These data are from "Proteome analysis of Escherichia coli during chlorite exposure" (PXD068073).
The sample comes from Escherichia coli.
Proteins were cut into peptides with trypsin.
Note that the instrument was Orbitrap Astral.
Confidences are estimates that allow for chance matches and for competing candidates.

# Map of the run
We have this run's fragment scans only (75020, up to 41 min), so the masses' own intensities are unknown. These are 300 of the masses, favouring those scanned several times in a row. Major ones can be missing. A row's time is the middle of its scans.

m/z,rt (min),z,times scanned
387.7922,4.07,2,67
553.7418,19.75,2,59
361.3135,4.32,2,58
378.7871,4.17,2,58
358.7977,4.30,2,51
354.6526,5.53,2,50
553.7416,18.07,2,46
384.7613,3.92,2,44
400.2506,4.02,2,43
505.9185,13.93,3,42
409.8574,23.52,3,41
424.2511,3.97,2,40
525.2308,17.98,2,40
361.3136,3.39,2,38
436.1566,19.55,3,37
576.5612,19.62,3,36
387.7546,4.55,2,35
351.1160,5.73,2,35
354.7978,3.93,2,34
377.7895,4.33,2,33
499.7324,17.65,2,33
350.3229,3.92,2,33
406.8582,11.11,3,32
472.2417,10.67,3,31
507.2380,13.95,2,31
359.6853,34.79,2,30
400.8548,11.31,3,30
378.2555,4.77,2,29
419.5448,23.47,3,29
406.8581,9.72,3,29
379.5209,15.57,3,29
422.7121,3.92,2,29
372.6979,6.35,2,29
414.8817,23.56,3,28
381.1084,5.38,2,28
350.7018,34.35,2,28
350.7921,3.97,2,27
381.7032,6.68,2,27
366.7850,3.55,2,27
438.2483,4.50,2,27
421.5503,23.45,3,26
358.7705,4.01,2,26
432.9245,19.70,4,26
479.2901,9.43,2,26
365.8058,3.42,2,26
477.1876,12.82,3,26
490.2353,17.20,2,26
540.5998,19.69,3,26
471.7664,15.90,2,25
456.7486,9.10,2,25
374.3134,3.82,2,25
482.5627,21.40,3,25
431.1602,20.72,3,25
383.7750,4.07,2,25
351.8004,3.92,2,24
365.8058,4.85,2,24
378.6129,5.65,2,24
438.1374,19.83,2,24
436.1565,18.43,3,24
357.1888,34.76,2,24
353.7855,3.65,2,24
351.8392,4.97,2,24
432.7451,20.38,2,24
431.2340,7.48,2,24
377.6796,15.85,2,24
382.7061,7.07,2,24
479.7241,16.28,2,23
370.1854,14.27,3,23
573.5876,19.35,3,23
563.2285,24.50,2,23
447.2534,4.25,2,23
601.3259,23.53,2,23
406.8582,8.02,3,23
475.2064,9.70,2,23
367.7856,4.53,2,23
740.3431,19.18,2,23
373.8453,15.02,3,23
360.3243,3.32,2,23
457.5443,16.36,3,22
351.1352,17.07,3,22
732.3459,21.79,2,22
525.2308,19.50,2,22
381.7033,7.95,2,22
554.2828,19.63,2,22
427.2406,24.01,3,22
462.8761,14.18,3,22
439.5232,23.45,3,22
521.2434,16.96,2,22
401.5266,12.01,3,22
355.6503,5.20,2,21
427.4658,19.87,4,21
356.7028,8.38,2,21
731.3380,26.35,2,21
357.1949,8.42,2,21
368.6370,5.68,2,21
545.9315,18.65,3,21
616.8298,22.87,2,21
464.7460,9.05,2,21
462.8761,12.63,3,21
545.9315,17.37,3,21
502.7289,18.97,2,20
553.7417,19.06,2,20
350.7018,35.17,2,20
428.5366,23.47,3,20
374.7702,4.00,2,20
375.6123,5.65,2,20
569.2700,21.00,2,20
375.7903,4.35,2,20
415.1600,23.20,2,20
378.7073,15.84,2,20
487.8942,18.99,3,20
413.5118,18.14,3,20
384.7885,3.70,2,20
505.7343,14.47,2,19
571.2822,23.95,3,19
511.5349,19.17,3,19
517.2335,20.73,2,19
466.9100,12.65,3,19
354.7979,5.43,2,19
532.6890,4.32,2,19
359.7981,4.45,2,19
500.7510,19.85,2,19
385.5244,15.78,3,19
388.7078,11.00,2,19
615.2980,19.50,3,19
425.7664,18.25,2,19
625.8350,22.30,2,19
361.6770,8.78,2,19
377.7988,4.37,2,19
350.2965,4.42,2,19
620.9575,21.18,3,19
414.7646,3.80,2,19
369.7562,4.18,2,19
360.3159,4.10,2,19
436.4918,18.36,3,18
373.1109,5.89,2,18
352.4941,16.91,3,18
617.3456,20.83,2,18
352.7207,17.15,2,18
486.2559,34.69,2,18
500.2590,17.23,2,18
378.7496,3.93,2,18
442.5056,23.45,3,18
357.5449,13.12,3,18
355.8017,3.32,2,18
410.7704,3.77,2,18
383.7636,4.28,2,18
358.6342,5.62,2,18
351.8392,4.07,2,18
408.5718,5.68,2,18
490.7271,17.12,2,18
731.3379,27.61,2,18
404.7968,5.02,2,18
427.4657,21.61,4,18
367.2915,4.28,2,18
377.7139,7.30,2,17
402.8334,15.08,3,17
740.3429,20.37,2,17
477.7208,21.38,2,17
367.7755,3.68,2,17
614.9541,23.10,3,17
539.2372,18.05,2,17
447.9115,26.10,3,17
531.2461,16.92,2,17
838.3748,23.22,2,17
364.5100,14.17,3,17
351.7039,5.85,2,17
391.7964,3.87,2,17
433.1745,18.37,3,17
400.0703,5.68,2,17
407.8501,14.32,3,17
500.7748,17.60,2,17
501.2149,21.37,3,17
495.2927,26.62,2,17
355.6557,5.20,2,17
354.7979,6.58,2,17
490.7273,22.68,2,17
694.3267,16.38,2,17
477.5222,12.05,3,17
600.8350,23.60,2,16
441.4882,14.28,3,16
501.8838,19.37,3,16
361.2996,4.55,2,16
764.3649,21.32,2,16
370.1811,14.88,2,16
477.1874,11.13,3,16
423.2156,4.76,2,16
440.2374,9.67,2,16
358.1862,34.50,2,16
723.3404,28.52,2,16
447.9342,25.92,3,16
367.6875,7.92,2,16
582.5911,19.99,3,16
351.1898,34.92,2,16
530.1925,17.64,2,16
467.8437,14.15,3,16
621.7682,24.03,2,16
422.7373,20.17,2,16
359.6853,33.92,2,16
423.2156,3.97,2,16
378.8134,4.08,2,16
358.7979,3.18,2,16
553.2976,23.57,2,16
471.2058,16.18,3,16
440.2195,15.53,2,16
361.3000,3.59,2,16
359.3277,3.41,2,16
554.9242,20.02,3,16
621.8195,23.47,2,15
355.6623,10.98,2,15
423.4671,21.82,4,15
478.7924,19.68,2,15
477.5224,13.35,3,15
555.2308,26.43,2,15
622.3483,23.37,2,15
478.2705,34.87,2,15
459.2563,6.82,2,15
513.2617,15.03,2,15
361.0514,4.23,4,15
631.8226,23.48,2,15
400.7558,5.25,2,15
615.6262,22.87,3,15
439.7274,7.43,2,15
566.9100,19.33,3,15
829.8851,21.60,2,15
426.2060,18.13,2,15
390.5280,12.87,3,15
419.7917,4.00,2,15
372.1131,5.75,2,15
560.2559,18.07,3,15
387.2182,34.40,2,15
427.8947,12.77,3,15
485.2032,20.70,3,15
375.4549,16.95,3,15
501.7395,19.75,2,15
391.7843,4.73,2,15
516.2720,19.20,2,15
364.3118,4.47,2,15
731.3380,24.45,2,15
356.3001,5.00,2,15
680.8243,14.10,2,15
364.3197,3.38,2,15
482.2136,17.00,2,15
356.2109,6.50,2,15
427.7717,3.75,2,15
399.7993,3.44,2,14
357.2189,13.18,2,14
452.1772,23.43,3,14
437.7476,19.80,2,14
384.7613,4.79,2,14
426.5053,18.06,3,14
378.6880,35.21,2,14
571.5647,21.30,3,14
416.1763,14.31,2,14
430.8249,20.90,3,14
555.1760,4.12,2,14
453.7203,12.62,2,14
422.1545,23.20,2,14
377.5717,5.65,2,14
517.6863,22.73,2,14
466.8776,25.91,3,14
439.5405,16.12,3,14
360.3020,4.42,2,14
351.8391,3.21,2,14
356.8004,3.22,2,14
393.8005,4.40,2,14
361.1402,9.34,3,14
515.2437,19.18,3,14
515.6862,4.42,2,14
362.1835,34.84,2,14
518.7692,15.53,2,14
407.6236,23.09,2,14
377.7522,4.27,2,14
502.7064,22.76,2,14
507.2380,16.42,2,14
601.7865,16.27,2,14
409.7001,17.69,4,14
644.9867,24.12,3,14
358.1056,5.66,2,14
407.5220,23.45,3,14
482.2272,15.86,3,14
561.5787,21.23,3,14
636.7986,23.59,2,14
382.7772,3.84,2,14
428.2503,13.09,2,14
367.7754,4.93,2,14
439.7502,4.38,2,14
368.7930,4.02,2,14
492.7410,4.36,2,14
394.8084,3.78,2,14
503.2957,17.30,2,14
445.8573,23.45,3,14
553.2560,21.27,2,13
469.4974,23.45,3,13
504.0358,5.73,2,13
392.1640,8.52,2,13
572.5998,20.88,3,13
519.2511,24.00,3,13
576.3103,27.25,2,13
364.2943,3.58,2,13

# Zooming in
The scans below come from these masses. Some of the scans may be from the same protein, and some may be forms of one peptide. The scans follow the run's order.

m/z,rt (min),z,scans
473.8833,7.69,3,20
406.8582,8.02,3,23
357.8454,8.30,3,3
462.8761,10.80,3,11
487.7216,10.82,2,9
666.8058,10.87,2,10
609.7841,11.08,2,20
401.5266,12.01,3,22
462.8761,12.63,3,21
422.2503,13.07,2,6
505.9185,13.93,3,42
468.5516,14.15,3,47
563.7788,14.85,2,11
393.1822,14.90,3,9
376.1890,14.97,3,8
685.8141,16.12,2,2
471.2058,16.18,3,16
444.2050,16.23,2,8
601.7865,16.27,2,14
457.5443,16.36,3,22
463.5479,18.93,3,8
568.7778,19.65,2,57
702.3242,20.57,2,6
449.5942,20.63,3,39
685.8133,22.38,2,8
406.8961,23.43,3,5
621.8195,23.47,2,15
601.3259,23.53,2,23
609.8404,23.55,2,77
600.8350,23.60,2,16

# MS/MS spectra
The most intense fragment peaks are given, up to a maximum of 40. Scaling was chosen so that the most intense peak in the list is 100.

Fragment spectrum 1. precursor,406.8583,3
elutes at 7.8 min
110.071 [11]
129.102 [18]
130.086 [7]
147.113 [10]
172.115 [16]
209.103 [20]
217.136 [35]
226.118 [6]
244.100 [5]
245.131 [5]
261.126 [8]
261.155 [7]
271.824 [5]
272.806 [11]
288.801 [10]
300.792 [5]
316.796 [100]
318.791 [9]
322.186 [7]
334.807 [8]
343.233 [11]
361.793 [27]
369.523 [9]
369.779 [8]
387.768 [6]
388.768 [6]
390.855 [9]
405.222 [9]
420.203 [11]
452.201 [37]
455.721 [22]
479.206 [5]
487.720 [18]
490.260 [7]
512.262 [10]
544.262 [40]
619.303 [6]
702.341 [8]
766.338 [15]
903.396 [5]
Peak annotations:
147.113 → y1
261.155 → y2
490.260 → y4
619.303 → y5
766.338 → y6
903.396 → y7
452.201 → y7++
487.720 → y8++
544.262 → y9++
245.131 → b2
129.102 → y1-H2O
130.086 → y1-NH3
702.341 → y6-CH4SO
420.203 → y7-CH4SO++
455.721 → y8-CH4SO++
479.206 → y8-NH3++
512.262 → y9-CH4SO++
217.136 → a2
322.186 → internal-LAH
110.071 → H immonium
Leading candidate: MLAHM[Oxidation]ETQNK
Chance of being right: 99%

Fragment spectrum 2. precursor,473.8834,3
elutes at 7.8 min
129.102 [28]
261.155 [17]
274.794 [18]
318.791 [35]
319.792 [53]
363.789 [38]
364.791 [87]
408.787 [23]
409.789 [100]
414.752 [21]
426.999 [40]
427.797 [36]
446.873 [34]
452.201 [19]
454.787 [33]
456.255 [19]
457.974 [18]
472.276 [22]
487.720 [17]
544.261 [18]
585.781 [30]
Relative to scan 1, the neutral mass is about 201.08 Da heavier. Recurring here: that scan's y2, y7++, y8++ and y9++.
Peak annotations:
261.155 → y2
452.201 → y7++
487.720 → y8++
544.261 → y9++
129.102 → y1-H2O
Leading candidate: ANM[Oxidation]LAHM[Oxidation]ETQNK
Chance of being right: 90%

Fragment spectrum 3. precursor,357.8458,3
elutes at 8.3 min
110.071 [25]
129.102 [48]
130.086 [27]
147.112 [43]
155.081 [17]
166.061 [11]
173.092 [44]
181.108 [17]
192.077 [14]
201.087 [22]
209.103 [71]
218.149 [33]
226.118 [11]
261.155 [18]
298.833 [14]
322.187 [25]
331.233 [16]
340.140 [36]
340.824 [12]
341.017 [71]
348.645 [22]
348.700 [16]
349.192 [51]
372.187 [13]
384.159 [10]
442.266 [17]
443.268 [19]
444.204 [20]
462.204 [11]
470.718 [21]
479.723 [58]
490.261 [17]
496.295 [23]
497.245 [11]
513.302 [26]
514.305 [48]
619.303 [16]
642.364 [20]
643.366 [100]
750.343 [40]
Relative to scan 1, this peptide measures about 147.04 Da lighter. The peaks in common include scan 1's y1, y2, y4 and y5.
Peak annotations:
147.112 → y1
261.155 → y2
490.261 → y4
619.303 → y5
750.343 → y6
444.204 → y7++
479.723 → y8++
322.187 → b3
129.102 → y1-H2O
130.086 → y1-NH3
372.187 → y3-NH3
470.718 → y8-H2O++
110.071 → H immonium
Leading candidate: LAHMETQNK
Chance of being right: 99%

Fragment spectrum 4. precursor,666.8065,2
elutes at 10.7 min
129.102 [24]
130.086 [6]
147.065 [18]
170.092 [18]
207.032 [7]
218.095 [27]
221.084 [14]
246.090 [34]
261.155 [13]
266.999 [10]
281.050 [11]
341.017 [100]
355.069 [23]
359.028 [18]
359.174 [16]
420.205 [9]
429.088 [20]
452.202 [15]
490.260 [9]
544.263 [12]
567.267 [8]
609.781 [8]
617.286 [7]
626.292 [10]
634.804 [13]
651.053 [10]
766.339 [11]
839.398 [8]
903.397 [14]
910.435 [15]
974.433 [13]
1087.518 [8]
Compared with scan 2, the neutral mass is about 87.03 Da lighter. Shared peaks include that scan's y2, y7++ and y9++.
Peak annotations:
261.155 → y2
490.260 → y4
766.339 → y6
903.397 → y7
452.202 → y7++
974.433 → y8
1087.518 → y9
544.263 → y9++
609.781 → y10++
246.090 → b2
359.174 → b3
567.267 → b5
129.102 → y1-H2O
130.086 → y1-NH3
839.398 → y7-CH4SO
420.205 → y7-CH4SO++
910.435 → y8-CH4SO
218.095 → a2
634.804 → precursor-CH4SO++
Leading candidate: NMLAHM[Oxidation]ETQNK
Chance of being right: 99%

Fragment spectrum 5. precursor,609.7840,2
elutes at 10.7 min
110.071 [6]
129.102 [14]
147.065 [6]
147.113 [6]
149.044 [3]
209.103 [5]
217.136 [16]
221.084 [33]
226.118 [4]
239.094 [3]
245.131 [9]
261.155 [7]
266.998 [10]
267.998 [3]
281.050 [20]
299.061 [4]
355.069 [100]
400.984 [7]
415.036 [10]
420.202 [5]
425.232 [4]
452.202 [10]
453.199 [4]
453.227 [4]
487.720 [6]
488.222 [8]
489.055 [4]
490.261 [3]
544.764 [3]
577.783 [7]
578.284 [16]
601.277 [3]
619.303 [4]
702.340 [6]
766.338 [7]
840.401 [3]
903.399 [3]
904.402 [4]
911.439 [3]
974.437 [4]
Same neutral mass as scan 1, in a different charge state, but 3 min later. Shared peaks include that scan's y1, y2, y4, y5, y6, y7, y7++ and y8++.
Peak annotations:
147.113 → y1
261.155 → y2
490.261 → y4
619.303 → y5
766.338 → y6
903.399 → y7
452.202 → y7++
974.437 → y8
487.720 → y8++
245.131 → b2
453.227 → b4
129.102 → y1-H2O
702.340 → y6-CH4SO
420.202 → y7-CH4SO++
217.136 → a2
425.232 → a4
577.783 → precursor-CH4SO++
110.071 → H immonium
Leading candidate: MLAHM[Oxidation]ETQNK
Chance of being right: 99%

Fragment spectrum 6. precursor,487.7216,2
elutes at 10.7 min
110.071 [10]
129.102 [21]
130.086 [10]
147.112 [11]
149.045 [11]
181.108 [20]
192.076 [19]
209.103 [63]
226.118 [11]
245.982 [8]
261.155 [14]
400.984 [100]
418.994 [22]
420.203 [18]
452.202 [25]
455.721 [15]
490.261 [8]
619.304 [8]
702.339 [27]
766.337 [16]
Against scan 1, this peptide measures about 244.12 Da lighter. Shared peaks include scan 1's y1, y2, y4, y5, y6 and y7++.
Peak annotations:
147.112 → y1
261.155 → y2
490.261 → y4
619.304 → y5
766.337 → y6
452.202 → y7++
209.103 → b2
129.102 → y1-H2O
130.086 → y1-NH3
702.339 → y6-CH4SO
420.203 → y7-CH4SO++
181.108 → a2
455.721 → precursor-CH4SO++
110.071 → H immonium
Leading candidate: AHM[Oxidation]ETQNK
Chance of being right: 99%

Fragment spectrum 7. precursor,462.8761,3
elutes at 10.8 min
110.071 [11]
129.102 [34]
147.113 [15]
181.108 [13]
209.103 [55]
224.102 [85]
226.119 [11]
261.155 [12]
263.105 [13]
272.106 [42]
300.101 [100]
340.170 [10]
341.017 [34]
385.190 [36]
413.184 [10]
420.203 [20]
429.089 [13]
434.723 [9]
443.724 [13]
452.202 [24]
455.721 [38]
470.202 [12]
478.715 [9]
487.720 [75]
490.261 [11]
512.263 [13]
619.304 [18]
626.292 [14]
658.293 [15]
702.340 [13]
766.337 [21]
Relative to scan 2, the neutral mass is about 33.02 Da lighter. Shared peaks include scan 2's y2, y7++ and y8++.
Peak annotations:
147.113 → y1
261.155 → y2
490.261 → y4
619.304 → y5
766.337 → y6
452.202 → y7++
487.720 → y8++
658.293 → y11++
300.101 → b3
413.184 → b4
129.102 → y1-H2O
702.340 → y6-CH4SO
420.203 → y7-CH4SO++
455.721 → y8-CH4SO++
478.715 → y8-H2O++
626.292 → y11-CH4SO++
272.106 → a3
385.190 → a4
181.108 → internal-AH-CO
209.103 → internal-AH
110.071 → H immonium
Leading candidate: AN[Ammonia-loss]MLAHM[Oxidation]ETQNK
Chance of being right: 70%

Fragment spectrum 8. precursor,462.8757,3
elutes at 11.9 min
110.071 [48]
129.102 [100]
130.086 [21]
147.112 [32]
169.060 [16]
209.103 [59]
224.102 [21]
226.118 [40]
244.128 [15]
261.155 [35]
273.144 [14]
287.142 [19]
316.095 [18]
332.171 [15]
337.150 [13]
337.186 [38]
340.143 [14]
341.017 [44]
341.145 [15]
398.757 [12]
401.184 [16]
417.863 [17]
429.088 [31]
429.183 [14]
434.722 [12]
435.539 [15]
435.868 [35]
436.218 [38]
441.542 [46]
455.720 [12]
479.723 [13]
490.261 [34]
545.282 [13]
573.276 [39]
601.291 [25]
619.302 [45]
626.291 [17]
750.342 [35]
Against scan 5, this peptide measures about 168.05 Da heavier. Recurring here: scan 5's y1, y2, y4 and y5.
Peak annotations:
147.112 → y1
261.155 → y2
490.261 → y4
619.302 → y5
750.342 → y6
479.723 → y8++
169.060 → b2
316.095 → b3
429.183 → b4
129.102 → y1-H2O
130.086 → y1-NH3
244.128 → y2-NH3
601.291 → y5-H2O
436.218 → b5-CH4SO
573.276 → b6-CH4SO
401.184 → a4
441.542 → precursor-CH4SO+++
340.143 → internal-AHM
110.071 → H immonium
Leading candidate: AN[Ammonia-loss]M[Oxidation]LAHMETQNK
Chance of being right: 75%

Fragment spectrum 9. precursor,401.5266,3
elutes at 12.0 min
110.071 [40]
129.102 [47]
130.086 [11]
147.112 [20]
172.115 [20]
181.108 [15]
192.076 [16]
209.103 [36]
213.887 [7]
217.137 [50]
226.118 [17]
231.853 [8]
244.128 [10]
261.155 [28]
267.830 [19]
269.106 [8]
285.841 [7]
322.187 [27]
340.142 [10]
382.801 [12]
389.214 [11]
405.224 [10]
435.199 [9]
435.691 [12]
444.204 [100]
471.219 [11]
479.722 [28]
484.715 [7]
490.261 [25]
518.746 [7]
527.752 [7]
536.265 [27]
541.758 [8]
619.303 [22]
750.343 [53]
Relative to scan 1, this peptide measures about 16.00 Da lighter. Recurring here: scan 1's y1, y2, y4 and y5. Moved by the same mass, divided by the ion's charge: scan 1's y6 to 750.343, y7++ to 444.204, y8++ to 479.722, y9++ to 536.265.
Peak annotations:
147.112 → y1
261.155 → y2
389.214 → y3
490.261 → y4
619.303 → y5
750.343 → y6
444.204 → y7++
479.722 → y8++
536.265 → y9++
129.102 → y1-H2O
130.086 → y1-NH3
244.128 → y2-NH3
435.199 → y7-H2O++
435.691 → y7-NH3++
527.752 → y9-NH3++
217.137 → a2
181.108 → internal-AH-CO
209.103 → internal-AH
269.106 → internal-HM
322.187 → internal-LAH
340.142 → internal-AHM
110.071 → H immonium
Leading candidate: MLAHMETQNK
Chance of being right: 99%

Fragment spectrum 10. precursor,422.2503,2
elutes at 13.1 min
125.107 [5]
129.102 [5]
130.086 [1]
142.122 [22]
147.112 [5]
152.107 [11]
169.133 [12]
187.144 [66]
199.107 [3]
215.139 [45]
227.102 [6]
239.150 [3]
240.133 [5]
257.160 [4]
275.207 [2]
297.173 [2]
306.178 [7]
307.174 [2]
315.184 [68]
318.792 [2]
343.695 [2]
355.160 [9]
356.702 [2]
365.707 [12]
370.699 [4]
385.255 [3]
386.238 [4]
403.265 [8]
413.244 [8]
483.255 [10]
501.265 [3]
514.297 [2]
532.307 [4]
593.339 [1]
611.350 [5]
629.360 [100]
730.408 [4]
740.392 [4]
Peak annotations:
147.112 → y1
275.207 → y2
403.265 → y3
532.307 → y4
629.360 → y5
315.184 → y5++
730.408 → y6
365.707 → y6++
215.139 → b2
129.102 → y1-H2O
130.086 → y1-NH3
385.255 → y3-H2O
386.238 → y3-NH3
514.297 → y4-H2O
611.350 → y5-H2O
306.178 → y5-H2O++
356.702 → y6-H2O++
187.144 → a2
413.244 → precursor-H2O++
199.107 → internal-TP
227.102 → internal-PE
257.160 → internal-QK
355.160 → internal-PEQ
483.255 → internal-PEQK
Leading candidate: LTPEQKK
Chance of being right: 99%

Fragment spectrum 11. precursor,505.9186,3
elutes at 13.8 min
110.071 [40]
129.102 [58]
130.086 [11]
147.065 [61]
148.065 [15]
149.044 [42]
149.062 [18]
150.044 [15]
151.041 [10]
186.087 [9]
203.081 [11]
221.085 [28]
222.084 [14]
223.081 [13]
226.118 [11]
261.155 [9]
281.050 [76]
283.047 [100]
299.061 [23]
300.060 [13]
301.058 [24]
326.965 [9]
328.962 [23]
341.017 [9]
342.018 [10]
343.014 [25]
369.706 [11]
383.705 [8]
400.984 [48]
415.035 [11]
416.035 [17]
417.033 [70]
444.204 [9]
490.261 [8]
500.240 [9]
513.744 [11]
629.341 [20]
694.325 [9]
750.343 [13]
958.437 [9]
Relative to scan 9, the neutral mass is about 313.18 Da heavier. Recurring here: that scan's y2, y4, y6 and y7++.
Peak annotations:
261.155 → y2
490.261 → y4
750.343 → y6
444.204 → y7++
958.437 → y8
694.325 → y12++
629.341 → b6
383.705 → b7++
513.744 → b9++
129.102 → y1-H2O
130.086 → y1-NH3
500.240 → precursor-NH3+++
110.071 → H immonium
Leading candidate: KANMLAHMETQNK
Chance of being right: 99%

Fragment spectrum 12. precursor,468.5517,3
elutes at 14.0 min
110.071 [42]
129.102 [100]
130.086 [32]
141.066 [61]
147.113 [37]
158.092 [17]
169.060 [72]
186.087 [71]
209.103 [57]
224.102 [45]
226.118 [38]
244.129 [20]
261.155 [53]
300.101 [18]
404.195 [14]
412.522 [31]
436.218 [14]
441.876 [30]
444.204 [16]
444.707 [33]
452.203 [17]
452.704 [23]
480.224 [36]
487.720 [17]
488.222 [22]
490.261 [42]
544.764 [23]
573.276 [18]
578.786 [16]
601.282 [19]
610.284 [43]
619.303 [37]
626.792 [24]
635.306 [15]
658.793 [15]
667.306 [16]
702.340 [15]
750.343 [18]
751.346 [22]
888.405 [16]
Relative to scan 2, the neutral mass is about 16.00 Da lighter. Shared peaks include scan 2's y2, y7++ and y8++.
Peak annotations:
147.113 → y1
261.155 → y2
490.261 → y4
619.303 → y5
452.203 → y7++
487.720 → y8++
186.087 → b2
129.102 → y1-H2O
130.086 → y1-NH3
244.129 → y2-NH3
702.340 → y6-CH4SO
169.060 → b2-NH3
300.101 → b3-NH3
158.092 → a2
110.071 → H immonium
Leading candidate: ANMLAHM[Oxidation]ETQNK
Chance of being right: 55%
Competing matches: ANM[Oxidation]LAHMETQNK, probability 30%; ANMLAH[Oxidation]METQNK, probability 15%

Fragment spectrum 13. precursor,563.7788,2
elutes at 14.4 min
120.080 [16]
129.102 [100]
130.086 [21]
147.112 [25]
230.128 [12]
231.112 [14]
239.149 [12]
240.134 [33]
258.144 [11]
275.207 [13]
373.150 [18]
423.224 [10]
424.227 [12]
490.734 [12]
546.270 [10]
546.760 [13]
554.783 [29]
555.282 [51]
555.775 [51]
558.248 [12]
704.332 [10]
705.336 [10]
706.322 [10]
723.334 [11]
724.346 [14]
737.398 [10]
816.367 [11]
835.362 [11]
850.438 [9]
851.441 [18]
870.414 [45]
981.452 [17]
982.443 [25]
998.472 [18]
Peak annotations:
147.112 → y1
423.224 → y3
723.334 → y6
870.414 → y7
998.472 → y8
704.332 → b6
490.734 → b8++
129.102 → y1-H2O
130.086 → y1-NH3
258.144 → y2-H2O
239.149 → b2-H2O
240.134 → b2-NH3
554.783 → precursor-H2O++
120.080 → F immonium
Leading candidate: KQFNAN[Deamidated]FEK
Chance of being right: 65%
Competing matches: KQFN[Deamidated]ANFEK, probability 35%

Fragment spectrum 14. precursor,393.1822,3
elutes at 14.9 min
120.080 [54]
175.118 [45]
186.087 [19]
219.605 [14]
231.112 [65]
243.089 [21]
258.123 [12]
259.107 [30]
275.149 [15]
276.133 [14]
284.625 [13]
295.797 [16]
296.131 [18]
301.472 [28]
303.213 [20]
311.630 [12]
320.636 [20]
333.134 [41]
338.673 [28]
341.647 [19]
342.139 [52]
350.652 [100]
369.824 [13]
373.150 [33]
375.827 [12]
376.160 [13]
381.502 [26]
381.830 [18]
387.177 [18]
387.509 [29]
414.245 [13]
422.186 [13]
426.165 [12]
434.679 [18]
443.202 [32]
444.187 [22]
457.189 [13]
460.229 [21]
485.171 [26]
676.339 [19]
Peak annotations:
175.118 → y1
303.213 → y2
301.472 → y7+++
276.133 → b2
219.605 → y3-H2O++
350.652 → y5-NH3++
258.123 → b2-H2O
259.107 → b2-NH3
373.150 → b3-NH3
443.202 → b4-H2O
444.187 → b4-NH3
387.177 → precursor-H2O+++
387.509 → precursor-NH3+++
186.087 → internal-NA
120.080 → F immonium
Leading candidate: QFNANFEKR and an aluminium ion in place of three protons (+23.958 Da), position not fixed by the fragments
Chance of being right: 35%

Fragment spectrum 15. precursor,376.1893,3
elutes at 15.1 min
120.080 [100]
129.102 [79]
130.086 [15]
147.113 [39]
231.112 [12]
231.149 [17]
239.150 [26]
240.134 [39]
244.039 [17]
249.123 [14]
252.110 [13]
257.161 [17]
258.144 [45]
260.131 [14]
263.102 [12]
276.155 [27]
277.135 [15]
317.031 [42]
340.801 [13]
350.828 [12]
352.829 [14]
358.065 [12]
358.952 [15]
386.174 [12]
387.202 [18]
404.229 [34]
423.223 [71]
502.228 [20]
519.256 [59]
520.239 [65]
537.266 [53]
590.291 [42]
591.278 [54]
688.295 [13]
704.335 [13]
Peak annotations:
147.113 → y1
276.155 → y2
423.223 → y3
537.266 → y4
257.161 → b2
404.229 → b3
519.256 → b4
260.131 → b4++
590.291 → b5
704.335 → b6
129.102 → y1-H2O
130.086 → y1-NH3
258.144 → y2-H2O
520.239 → y4-NH3
591.278 → y5-NH3
239.150 → b2-H2O
240.134 → b2-NH3
120.080 → b2-H2O++
387.202 → b3-NH3
502.228 → b4-NH3
263.102 → internal-FN[Deamidated]
Leading candidate: KQFN[Deamidated]ANFEK
Chance of being right: 98%

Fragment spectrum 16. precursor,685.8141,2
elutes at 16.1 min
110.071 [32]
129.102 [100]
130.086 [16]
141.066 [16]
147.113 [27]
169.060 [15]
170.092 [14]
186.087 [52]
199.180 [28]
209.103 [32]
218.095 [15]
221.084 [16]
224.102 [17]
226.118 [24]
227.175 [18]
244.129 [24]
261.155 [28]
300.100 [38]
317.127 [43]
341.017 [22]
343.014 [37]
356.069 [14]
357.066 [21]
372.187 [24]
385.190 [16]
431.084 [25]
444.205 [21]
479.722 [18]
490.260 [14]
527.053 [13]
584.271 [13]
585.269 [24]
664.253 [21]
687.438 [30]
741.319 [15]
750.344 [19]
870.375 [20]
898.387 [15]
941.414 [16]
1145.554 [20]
Peak annotations: nothing assigned
Leading candidate: unknown

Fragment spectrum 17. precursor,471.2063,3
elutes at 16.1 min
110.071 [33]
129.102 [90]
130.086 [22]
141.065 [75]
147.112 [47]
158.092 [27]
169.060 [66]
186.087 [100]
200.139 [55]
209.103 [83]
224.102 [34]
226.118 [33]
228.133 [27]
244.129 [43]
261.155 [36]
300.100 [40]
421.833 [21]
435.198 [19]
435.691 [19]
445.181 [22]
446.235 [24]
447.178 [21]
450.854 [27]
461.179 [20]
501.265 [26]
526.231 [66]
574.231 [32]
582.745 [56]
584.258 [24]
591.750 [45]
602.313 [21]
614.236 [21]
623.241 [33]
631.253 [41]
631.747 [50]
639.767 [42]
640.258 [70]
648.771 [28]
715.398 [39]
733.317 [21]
Peak annotations:
147.112 → y1
261.155 → y2
186.087 → b2
129.102 → y1-H2O
130.086 → y1-NH3
244.129 → y2-NH3
447.178 → y7-H2O++
169.060 → b2-NH3
300.100 → b3-NH3
158.092 → a2
110.071 → H immonium
Leading candidate: ANMLAHMETQNK, carrying an aluminium ion in place of three protons (+23.958 Da) at an undetermined site
Chance of being right: 40%

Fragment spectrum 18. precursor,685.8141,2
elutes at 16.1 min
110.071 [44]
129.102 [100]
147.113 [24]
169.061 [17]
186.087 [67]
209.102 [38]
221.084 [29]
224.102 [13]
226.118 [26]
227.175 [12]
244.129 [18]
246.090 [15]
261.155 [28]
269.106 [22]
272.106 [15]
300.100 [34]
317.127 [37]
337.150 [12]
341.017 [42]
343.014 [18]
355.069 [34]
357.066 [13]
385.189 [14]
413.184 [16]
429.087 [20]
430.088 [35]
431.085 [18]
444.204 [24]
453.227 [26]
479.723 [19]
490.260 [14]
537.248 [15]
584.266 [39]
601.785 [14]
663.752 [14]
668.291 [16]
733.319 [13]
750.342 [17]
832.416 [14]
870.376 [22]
Peak annotations: nothing assigned
Leading candidate: none found

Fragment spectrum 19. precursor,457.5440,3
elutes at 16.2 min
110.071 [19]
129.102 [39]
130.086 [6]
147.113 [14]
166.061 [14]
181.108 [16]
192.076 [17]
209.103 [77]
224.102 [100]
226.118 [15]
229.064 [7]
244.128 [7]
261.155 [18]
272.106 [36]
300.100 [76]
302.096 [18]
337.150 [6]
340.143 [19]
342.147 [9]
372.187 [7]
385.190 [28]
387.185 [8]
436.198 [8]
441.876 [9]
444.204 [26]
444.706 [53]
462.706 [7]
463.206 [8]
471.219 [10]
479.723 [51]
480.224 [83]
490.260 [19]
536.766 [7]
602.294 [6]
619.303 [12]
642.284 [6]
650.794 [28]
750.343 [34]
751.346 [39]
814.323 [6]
Relative to scan 11, this peptide measures about 145.12 Da lighter. Recurring here: scan 11's y2, y4, y6 and y7++.
Peak annotations:
147.113 → y1
261.155 → y2
490.260 → y4
619.303 → y5
750.343 → y6
444.204 → y7++
479.723 → y8++
300.100 → b3
129.102 → y1-H2O
130.086 → y1-NH3
244.128 → y2-NH3
372.187 → y3-NH3
272.106 → a3
340.143 → internal-AHM
342.147 → internal-N[Ammonia-loss]ML
110.071 → H immonium
Leading candidate: AN[Ammonia-loss]MLAHMETQNK
Chance of being right: 70%

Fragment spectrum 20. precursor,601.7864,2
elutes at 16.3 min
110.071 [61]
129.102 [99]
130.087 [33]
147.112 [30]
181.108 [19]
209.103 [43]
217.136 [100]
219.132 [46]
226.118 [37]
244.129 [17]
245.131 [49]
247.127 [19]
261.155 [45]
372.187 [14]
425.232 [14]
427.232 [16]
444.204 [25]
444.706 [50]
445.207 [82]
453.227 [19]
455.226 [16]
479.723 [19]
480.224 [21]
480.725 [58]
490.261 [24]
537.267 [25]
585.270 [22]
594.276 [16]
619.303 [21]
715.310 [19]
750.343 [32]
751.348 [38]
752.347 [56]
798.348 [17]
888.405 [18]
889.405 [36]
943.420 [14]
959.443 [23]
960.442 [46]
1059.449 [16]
The same neutral mass as scan 9, in a different charge state, but 4 min later. Recurring here: scan 9's y1, y2, y4, y5, y6, y7++ and y8++.
Peak annotations:
147.112 → y1
261.155 → y2
490.261 → y4
619.303 → y5
750.343 → y6
444.204 → y7++
479.723 → y8++
245.131 → b2
453.227 → b4
129.102 → y1-H2O
130.087 → y1-NH3
244.129 → y2-NH3
372.187 → y3-NH3
217.136 → a2
425.232 → a4
110.071 → H immonium
480.224 → y8++ M+1
Leading candidate: MLAHMETQNK
Chance of being right: 99%

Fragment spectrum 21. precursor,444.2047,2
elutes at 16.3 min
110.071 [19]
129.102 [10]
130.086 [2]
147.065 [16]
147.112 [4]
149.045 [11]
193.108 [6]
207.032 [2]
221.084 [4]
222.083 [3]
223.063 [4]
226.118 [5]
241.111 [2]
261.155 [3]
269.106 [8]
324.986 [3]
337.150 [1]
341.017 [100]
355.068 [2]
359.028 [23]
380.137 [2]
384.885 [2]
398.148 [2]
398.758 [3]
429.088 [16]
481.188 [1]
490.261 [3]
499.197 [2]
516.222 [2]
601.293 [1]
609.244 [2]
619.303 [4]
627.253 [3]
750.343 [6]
Against scan 3, this peptide measures about 184.12 Da lighter. Shared peaks include that scan's y1, y2, y4, y5 and y6.
Peak annotations:
147.112 → y1
261.155 → y2
490.261 → y4
619.303 → y5
750.343 → y6
269.106 → b2
398.148 → b3
499.197 → b4
627.253 → b5
129.102 → y1-H2O
130.086 → y1-NH3
601.293 → y5-H2O
380.137 → b3-H2O
481.188 → b4-H2O
609.244 → b5-H2O
241.111 → a2
110.071 → H immonium
Leading candidate: HMETQNK
Chance of being right: 99%

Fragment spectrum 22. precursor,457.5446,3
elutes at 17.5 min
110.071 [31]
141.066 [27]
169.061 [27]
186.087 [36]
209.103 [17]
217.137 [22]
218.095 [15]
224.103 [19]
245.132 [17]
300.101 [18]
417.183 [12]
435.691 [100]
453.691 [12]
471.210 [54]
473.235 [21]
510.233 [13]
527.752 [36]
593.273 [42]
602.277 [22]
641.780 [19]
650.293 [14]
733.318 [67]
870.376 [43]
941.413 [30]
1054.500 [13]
Peak annotations:
473.235 → y4
602.277 → y5
733.318 → y6
870.376 → y7
435.691 → y7++
941.413 → y8
471.210 → y8++
1054.500 → y9
527.752 → y9++
593.273 → y10++
650.293 → y11++
186.087 → b2
641.780 → y11-NH3++
169.061 → b2-NH3
300.101 → b3-NH3
209.103 → internal-AH
217.137 → internal-ML-CO
245.132 → internal-ML
110.071 → H immonium
Leading candidate: ANMLAHMETQN[Ammonia-loss]K
Chance of being right: 40%
Competing matches: ANMLAHMETQ[Ammonia-loss]NK, probability 35%

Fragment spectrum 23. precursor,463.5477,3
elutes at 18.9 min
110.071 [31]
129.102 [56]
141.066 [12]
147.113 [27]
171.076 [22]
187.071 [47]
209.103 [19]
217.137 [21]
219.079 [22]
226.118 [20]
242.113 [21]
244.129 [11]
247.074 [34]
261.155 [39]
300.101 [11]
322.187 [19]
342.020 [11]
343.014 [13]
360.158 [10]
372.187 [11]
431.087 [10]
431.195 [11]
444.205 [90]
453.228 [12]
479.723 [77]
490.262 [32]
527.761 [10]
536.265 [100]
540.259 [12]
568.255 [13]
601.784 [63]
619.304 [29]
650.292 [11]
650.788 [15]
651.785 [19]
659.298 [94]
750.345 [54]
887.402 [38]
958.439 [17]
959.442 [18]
Compared with scan 11, the neutral mass is about 127.11 Da lighter. Recurring here: scan 11's y2, y4, y6, y7++ and y8.
Peak annotations:
147.113 → y1
261.155 → y2
490.262 → y4
619.304 → y5
750.345 → y6
887.402 → y7
444.205 → y7++
958.439 → y8
479.723 → y8++
536.265 → y9++
601.784 → y10++
659.298 → y11++
187.071 → b2
431.195 → b4
129.102 → y1-H2O
244.129 → y2-NH3
372.187 → y3-NH3
650.292 → y11-H2O++
650.788 → y11-NH3++
300.101 → b3-H2O
209.103 → internal-AH
219.079 → internal-N[Deamidated]M-CO
247.074 → internal-N[Deamidated]M
322.187 → internal-LAH
360.158 → internal-N[Deamidated]ML
453.228 → internal-MLAH
110.071 → H immonium
959.442 → y8 M+1
Leading candidate: AN[Deamidated]MLAHMETQNK
Chance of being right: 99%

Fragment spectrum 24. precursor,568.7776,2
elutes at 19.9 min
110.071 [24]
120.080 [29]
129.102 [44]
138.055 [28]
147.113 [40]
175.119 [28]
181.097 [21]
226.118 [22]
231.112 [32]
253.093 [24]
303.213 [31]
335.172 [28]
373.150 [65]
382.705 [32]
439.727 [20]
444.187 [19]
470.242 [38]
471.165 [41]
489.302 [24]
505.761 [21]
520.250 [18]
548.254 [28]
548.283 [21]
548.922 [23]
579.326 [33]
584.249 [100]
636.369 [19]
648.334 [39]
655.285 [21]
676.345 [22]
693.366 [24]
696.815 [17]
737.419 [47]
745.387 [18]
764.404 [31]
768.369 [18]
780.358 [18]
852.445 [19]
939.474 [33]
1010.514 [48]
Peak annotations:
175.119 → y1
303.213 → y2
579.326 → y4
693.366 → y5
764.404 → y6
382.705 → y6++
439.727 → y7++
373.150 → b3
444.187 → b4
676.345 → y5-NH3
231.112 → a2
120.080 → F immonium
Leading candidate: [Gln->pyro-Glu]-QFNANFEKR
Chance of being right: 99%
Likely also present: AM[Oxidation]HDIIASDTFDKVK (3+), giving y1 147.113, b4 471.165, y4 489.302, b5 584.249, y5 636.369, y6 737.419, b7 768.369, y7 852.445, y8 939.474, y9 1010.514

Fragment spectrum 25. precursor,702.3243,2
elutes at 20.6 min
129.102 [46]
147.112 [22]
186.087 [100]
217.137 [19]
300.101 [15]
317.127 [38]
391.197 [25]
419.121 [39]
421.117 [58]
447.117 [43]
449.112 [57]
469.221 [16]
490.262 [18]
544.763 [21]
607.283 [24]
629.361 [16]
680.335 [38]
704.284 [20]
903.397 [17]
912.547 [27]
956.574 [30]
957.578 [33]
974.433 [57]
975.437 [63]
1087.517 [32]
Relative to scan 4, this peptide measures about 71.04 Da heavier. Recurring here: scan 4's y4, y7, y8 and y9. Moved by the same mass: that scan's b2 to 317.127 (b3 here).
Peak annotations:
147.112 → y1
490.262 → y4
903.397 → y7
974.433 → y8
1087.517 → y9
186.087 → b2
317.127 → b3
129.102 → y1-H2O
300.101 → b3-NH3
469.221 → internal-LAHM[Oxidation]
975.437 → y8 M+1
Leading candidate: ANMLAHM[Oxidation]ETQNK
Chance of being right: 99%

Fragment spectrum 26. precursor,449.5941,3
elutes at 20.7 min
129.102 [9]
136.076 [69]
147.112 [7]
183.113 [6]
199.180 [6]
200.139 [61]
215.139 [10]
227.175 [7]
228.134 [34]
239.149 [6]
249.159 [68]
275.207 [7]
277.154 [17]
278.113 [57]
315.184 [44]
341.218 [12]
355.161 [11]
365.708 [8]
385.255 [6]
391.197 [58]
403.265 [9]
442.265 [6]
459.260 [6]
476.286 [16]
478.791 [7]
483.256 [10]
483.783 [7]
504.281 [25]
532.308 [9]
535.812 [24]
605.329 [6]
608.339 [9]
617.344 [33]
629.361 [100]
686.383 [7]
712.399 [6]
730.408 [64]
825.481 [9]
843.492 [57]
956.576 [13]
Against scan 10, the neutral mass is about 503.27 Da heavier. The peaks in common include scan 10's y1, y2, y3, y4, y5, y5++, y6 and y6++.
Peak annotations:
147.112 → y1
275.207 → y2
403.265 → y3
532.308 → y4
629.361 → y5
315.184 → y5++
730.408 → y6
365.708 → y6++
843.492 → y7
956.576 → y8
478.791 → y8++
535.812 → y9++
617.344 → y10++
277.154 → b2
391.197 → b3
504.281 → b4
129.102 → y1-H2O
385.255 → y3-H2O
712.399 → y6-H2O
825.481 → y7-H2O
608.339 → y10-H2O++
249.159 → a2
476.286 → a4
199.180 → internal-IL-CO
200.139 → internal-NI-CO
215.139 → internal-LT
227.175 → internal-IL
228.134 → internal-NI
278.113 → internal-YN
341.218 → internal-NIL
355.161 → internal-PEQ
442.265 → internal-NILT
483.256 → internal-PEQK
136.076 → Y immonium
Leading candidate: IYNILTPEQKK
Chance of being right: 99%

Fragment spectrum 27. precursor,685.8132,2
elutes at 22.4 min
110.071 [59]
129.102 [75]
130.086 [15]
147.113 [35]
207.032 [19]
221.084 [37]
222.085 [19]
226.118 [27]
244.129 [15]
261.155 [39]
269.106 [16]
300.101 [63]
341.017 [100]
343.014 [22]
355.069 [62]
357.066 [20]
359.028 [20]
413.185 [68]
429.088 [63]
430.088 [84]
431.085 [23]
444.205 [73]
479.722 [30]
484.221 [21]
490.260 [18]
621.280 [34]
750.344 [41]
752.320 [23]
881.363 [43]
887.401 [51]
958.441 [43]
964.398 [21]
Compared with scan 23, this peptide measures about 18.01 Da lighter. Recurring here: that scan's y1, y2, y4, y6, y7, y7++, y8 and y8++. Shifted by that mass: scan 23's b4 to 413.185.
Peak annotations:
147.113 → y1
261.155 → y2
490.260 → y4
750.344 → y6
887.401 → y7
444.205 → y7++
958.441 → y8
479.722 → y8++
300.101 → b3
413.185 → b4
484.221 → b5
621.280 → b6
752.320 → b7
881.363 → b8
129.102 → y1-H2O
130.086 → y1-NH3
244.129 → y2-NH3
964.398 → b9-H2O
269.106 → internal-HM
110.071 → H immonium
Leading candidate: AN[Ammonia-loss]MLAHMETQNK
Chance of being right: 70%

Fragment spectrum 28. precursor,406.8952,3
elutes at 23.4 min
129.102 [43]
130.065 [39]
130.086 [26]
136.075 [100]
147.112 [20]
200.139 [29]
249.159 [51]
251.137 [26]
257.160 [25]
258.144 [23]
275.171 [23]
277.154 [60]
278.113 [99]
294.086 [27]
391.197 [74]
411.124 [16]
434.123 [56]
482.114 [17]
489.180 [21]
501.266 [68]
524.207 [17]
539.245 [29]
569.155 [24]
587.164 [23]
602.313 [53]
Compared with scan 26, the neutral mass is about 128.10 Da lighter. Recurring here: scan 26's b2, b3 and y1. Shifted by that mass, divided by the ion's charge: scan 26's y3 to 275.171 (y2 here), y5 to 501.266 (y4 here), y5++ to 251.137 (y4++ here), y6 to 602.313 (y5 here).
Peak annotations:
147.112 → y1
275.171 → y2
501.266 → y4
251.137 → y4++
602.313 → y5
277.154 → b2
391.197 → b3
129.102 → y1-H2O
130.086 → y1-NH3
257.160 → y2-H2O
258.144 → y2-NH3
249.159 → a2
278.113 → internal-YN
136.075 → Y immonium
Leading candidate: IYNILTPEQK
Chance of being right: 99%

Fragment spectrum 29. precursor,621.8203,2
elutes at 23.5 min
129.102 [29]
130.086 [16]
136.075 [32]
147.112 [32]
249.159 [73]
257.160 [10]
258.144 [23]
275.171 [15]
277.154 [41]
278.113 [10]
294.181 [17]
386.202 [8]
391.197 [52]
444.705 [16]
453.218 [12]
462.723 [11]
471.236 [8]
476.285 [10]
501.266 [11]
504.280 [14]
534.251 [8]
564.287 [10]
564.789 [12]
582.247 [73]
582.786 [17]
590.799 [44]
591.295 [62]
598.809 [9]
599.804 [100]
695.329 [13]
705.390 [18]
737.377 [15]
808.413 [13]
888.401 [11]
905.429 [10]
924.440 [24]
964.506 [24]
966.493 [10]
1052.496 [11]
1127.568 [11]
Relative to scan 28, the neutral mass is about 23.96 Da heavier. Shared peaks include scan 28's b2, b3, y1 and y2.
Peak annotations:
147.112 → y1
275.171 → y2
277.154 → b2
391.197 → b3
504.280 → b4
129.102 → y1-H2O
130.086 → y1-NH3
257.160 → y2-H2O
258.144 → y2-NH3
249.159 → a2
476.285 → a4
136.075 → Y immonium
Leading candidate: IYNILTPEQK + an aluminium ion in place of three protons (+23.958 Da) (site open)
Chance of being right: 90%

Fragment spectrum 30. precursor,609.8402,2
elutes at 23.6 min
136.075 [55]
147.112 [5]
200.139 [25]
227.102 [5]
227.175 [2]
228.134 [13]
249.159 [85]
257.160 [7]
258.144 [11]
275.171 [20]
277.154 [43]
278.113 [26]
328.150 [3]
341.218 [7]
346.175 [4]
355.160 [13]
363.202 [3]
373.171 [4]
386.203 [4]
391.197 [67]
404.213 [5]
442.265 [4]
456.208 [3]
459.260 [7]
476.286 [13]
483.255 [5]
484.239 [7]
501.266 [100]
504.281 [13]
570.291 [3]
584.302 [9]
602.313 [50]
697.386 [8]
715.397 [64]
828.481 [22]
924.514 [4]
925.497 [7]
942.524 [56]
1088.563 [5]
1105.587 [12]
Same neutral mass as scan 28, in a different charge state and at about the same time. Shared peaks include that scan's b2, b3, y1, y2, y4 and y5.
Peak annotations:
147.112 → y1
275.171 → y2
404.213 → y3
501.266 → y4
602.313 → y5
715.397 → y6
828.481 → y7
942.524 → y8
1105.587 → y9
277.154 → b2
391.197 → b3
504.281 → b4
257.160 → y2-H2O
258.144 → y2-NH3
386.203 → y3-H2O
483.255 → y4-H2O
484.239 → y4-NH3
584.302 → y5-H2O
697.386 → y6-H2O
924.514 → y8-H2O
925.497 → y8-NH3
1088.563 → y9-NH3
249.159 → a2
363.202 → a3
476.286 → a4
200.139 → internal-NI-CO
227.102 → internal-PE
227.175 → internal-IL
228.134 → internal-NI
278.113 → internal-YN
328.150 → internal-TPE
341.218 → internal-NIL
355.160 → internal-PEQ
442.265 → internal-NILT
456.208 → internal-TPEQ
136.075 → Y immonium
Leading candidate: IYNILTPEQK
Chance of being right: 99%

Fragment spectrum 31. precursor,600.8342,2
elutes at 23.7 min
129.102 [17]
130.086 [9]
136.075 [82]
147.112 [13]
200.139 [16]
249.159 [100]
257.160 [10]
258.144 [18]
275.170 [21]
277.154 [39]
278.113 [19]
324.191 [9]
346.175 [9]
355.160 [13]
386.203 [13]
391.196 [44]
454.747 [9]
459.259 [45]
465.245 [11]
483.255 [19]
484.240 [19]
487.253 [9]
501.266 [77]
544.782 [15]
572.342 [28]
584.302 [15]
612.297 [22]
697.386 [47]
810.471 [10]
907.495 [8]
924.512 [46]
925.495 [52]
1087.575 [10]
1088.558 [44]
Relative to scan 28, this peptide measures about 18.01 Da lighter. The peaks in common include scan 28's b2, b3, y1, y2 and y4. Moved by the same mass: that scan's y5 to 584.302.
Peak annotations:
147.112 → y1
275.170 → y2
501.266 → y4
584.302 → y5
697.386 → y6
810.471 → y7
924.512 → y8
1087.575 → y9
277.154 → b2
391.196 → b3
129.102 → y1-H2O
130.086 → y1-NH3
257.160 → y2-H2O
258.144 → y2-NH3
386.203 → y3-H2O
483.255 → y4-H2O
484.240 → y4-NH3
487.253 → b4-NH3
249.159 → a2
278.113 → internal-YN
355.160 → internal-PEQ
136.075 → Y immonium
Leading candidate: IYNILT[Dehydrated]PEQK
Chance of being right: 65%
Competing matches: IYNILTPE[Dehydrated]QK, probability 20%

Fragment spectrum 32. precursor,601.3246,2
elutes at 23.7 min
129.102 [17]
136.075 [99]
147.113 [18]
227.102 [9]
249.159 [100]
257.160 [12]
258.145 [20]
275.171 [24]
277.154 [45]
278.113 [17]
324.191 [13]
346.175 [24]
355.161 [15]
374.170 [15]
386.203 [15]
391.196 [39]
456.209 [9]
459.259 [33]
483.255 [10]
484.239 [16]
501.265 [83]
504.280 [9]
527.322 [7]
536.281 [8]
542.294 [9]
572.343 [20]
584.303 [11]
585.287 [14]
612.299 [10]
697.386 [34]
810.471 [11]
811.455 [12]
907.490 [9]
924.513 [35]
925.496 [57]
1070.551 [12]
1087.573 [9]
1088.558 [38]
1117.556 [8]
Peak annotations: nothing assigned
Leading candidate: no reliable match

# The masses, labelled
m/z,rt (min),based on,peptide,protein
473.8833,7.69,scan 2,ANM[Oxidation]LAHM[Oxidation]ETQNK,spy
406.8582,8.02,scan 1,MLAHM[Oxidation]ETQNK,spy
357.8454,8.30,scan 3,LAHMETQNK,spy
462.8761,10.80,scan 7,AN[Ammonia-loss]MLAHM[Oxidation]ETQNK (uncertain),"spy, if the peptide is right"
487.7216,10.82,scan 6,AHM[Oxidation]ETQNK,spy
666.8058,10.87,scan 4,NMLAHM[Oxidation]ETQNK,spy
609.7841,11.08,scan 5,MLAHM[Oxidation]ETQNK,spy
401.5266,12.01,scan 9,MLAHMETQNK,spy
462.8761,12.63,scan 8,AN[Ammonia-loss]M[Oxidation]LAHMETQNK (uncertain),"spy, if the peptide is right"
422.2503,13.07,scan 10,LTPEQKK,spy
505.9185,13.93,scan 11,KANMLAHMETQNK,spy
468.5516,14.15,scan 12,ANMLAHM[Oxidation]ETQNK (site uncertain),spy
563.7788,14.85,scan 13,KQFNAN[Deamidated]FEK (site uncertain),spy
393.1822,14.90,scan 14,QFNANFEKR + an aluminium ion in place of three protons (+23.958 Da) (site open) (only a guess),"spy, if the peptide is right"
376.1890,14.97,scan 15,KQFN[Deamidated]ANFEK,spy
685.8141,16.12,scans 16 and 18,unknown,-
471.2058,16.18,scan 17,ANMLAHMETQNK + an aluminium ion in place of three protons (+23.958 Da) (site open) (only a guess),"spy, if the peptide is right"
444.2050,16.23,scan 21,HMETQNK,spy
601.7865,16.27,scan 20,MLAHMETQNK,spy
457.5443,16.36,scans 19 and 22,AN[Ammonia-loss]MLAHMETQNK (uncertain),"spy, if the peptide is right"
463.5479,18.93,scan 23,AN[Deamidated]MLAHMETQNK,spy
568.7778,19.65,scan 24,[Gln->pyro-Glu]-QFNANFEKR,spy
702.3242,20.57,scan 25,ANMLAHM[Oxidation]ETQNK,spy
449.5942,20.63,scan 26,IYNILTPEQKK,spy
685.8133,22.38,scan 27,AN[Ammonia-loss]MLAHMETQNK (uncertain),"spy, if the peptide is right"
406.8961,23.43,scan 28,IYNILTPEQK,spy
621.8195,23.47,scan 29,IYNILTPEQK + an aluminium ion in place of three protons (+23.958 Da) (site open),spy
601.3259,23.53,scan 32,unknown,-
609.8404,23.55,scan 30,IYNILTPEQK,spy
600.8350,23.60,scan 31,IYNILT[Dehydrated]PEQK (site uncertain),spy

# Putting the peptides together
- Scans 1, 2, 3, 4, 5, 6, 9, 10, 11, 12, 13, 15, 20, 21, 23, 24, 25, 26, 28, 29, 30 and 31: 12 peptides of Periplasmic chaperone Spy (spy, P77754). These scans cover residues 113-145 of its 161 residues. Scans 7, 8, 14, 17, 19, 22 and 27 may belong here too.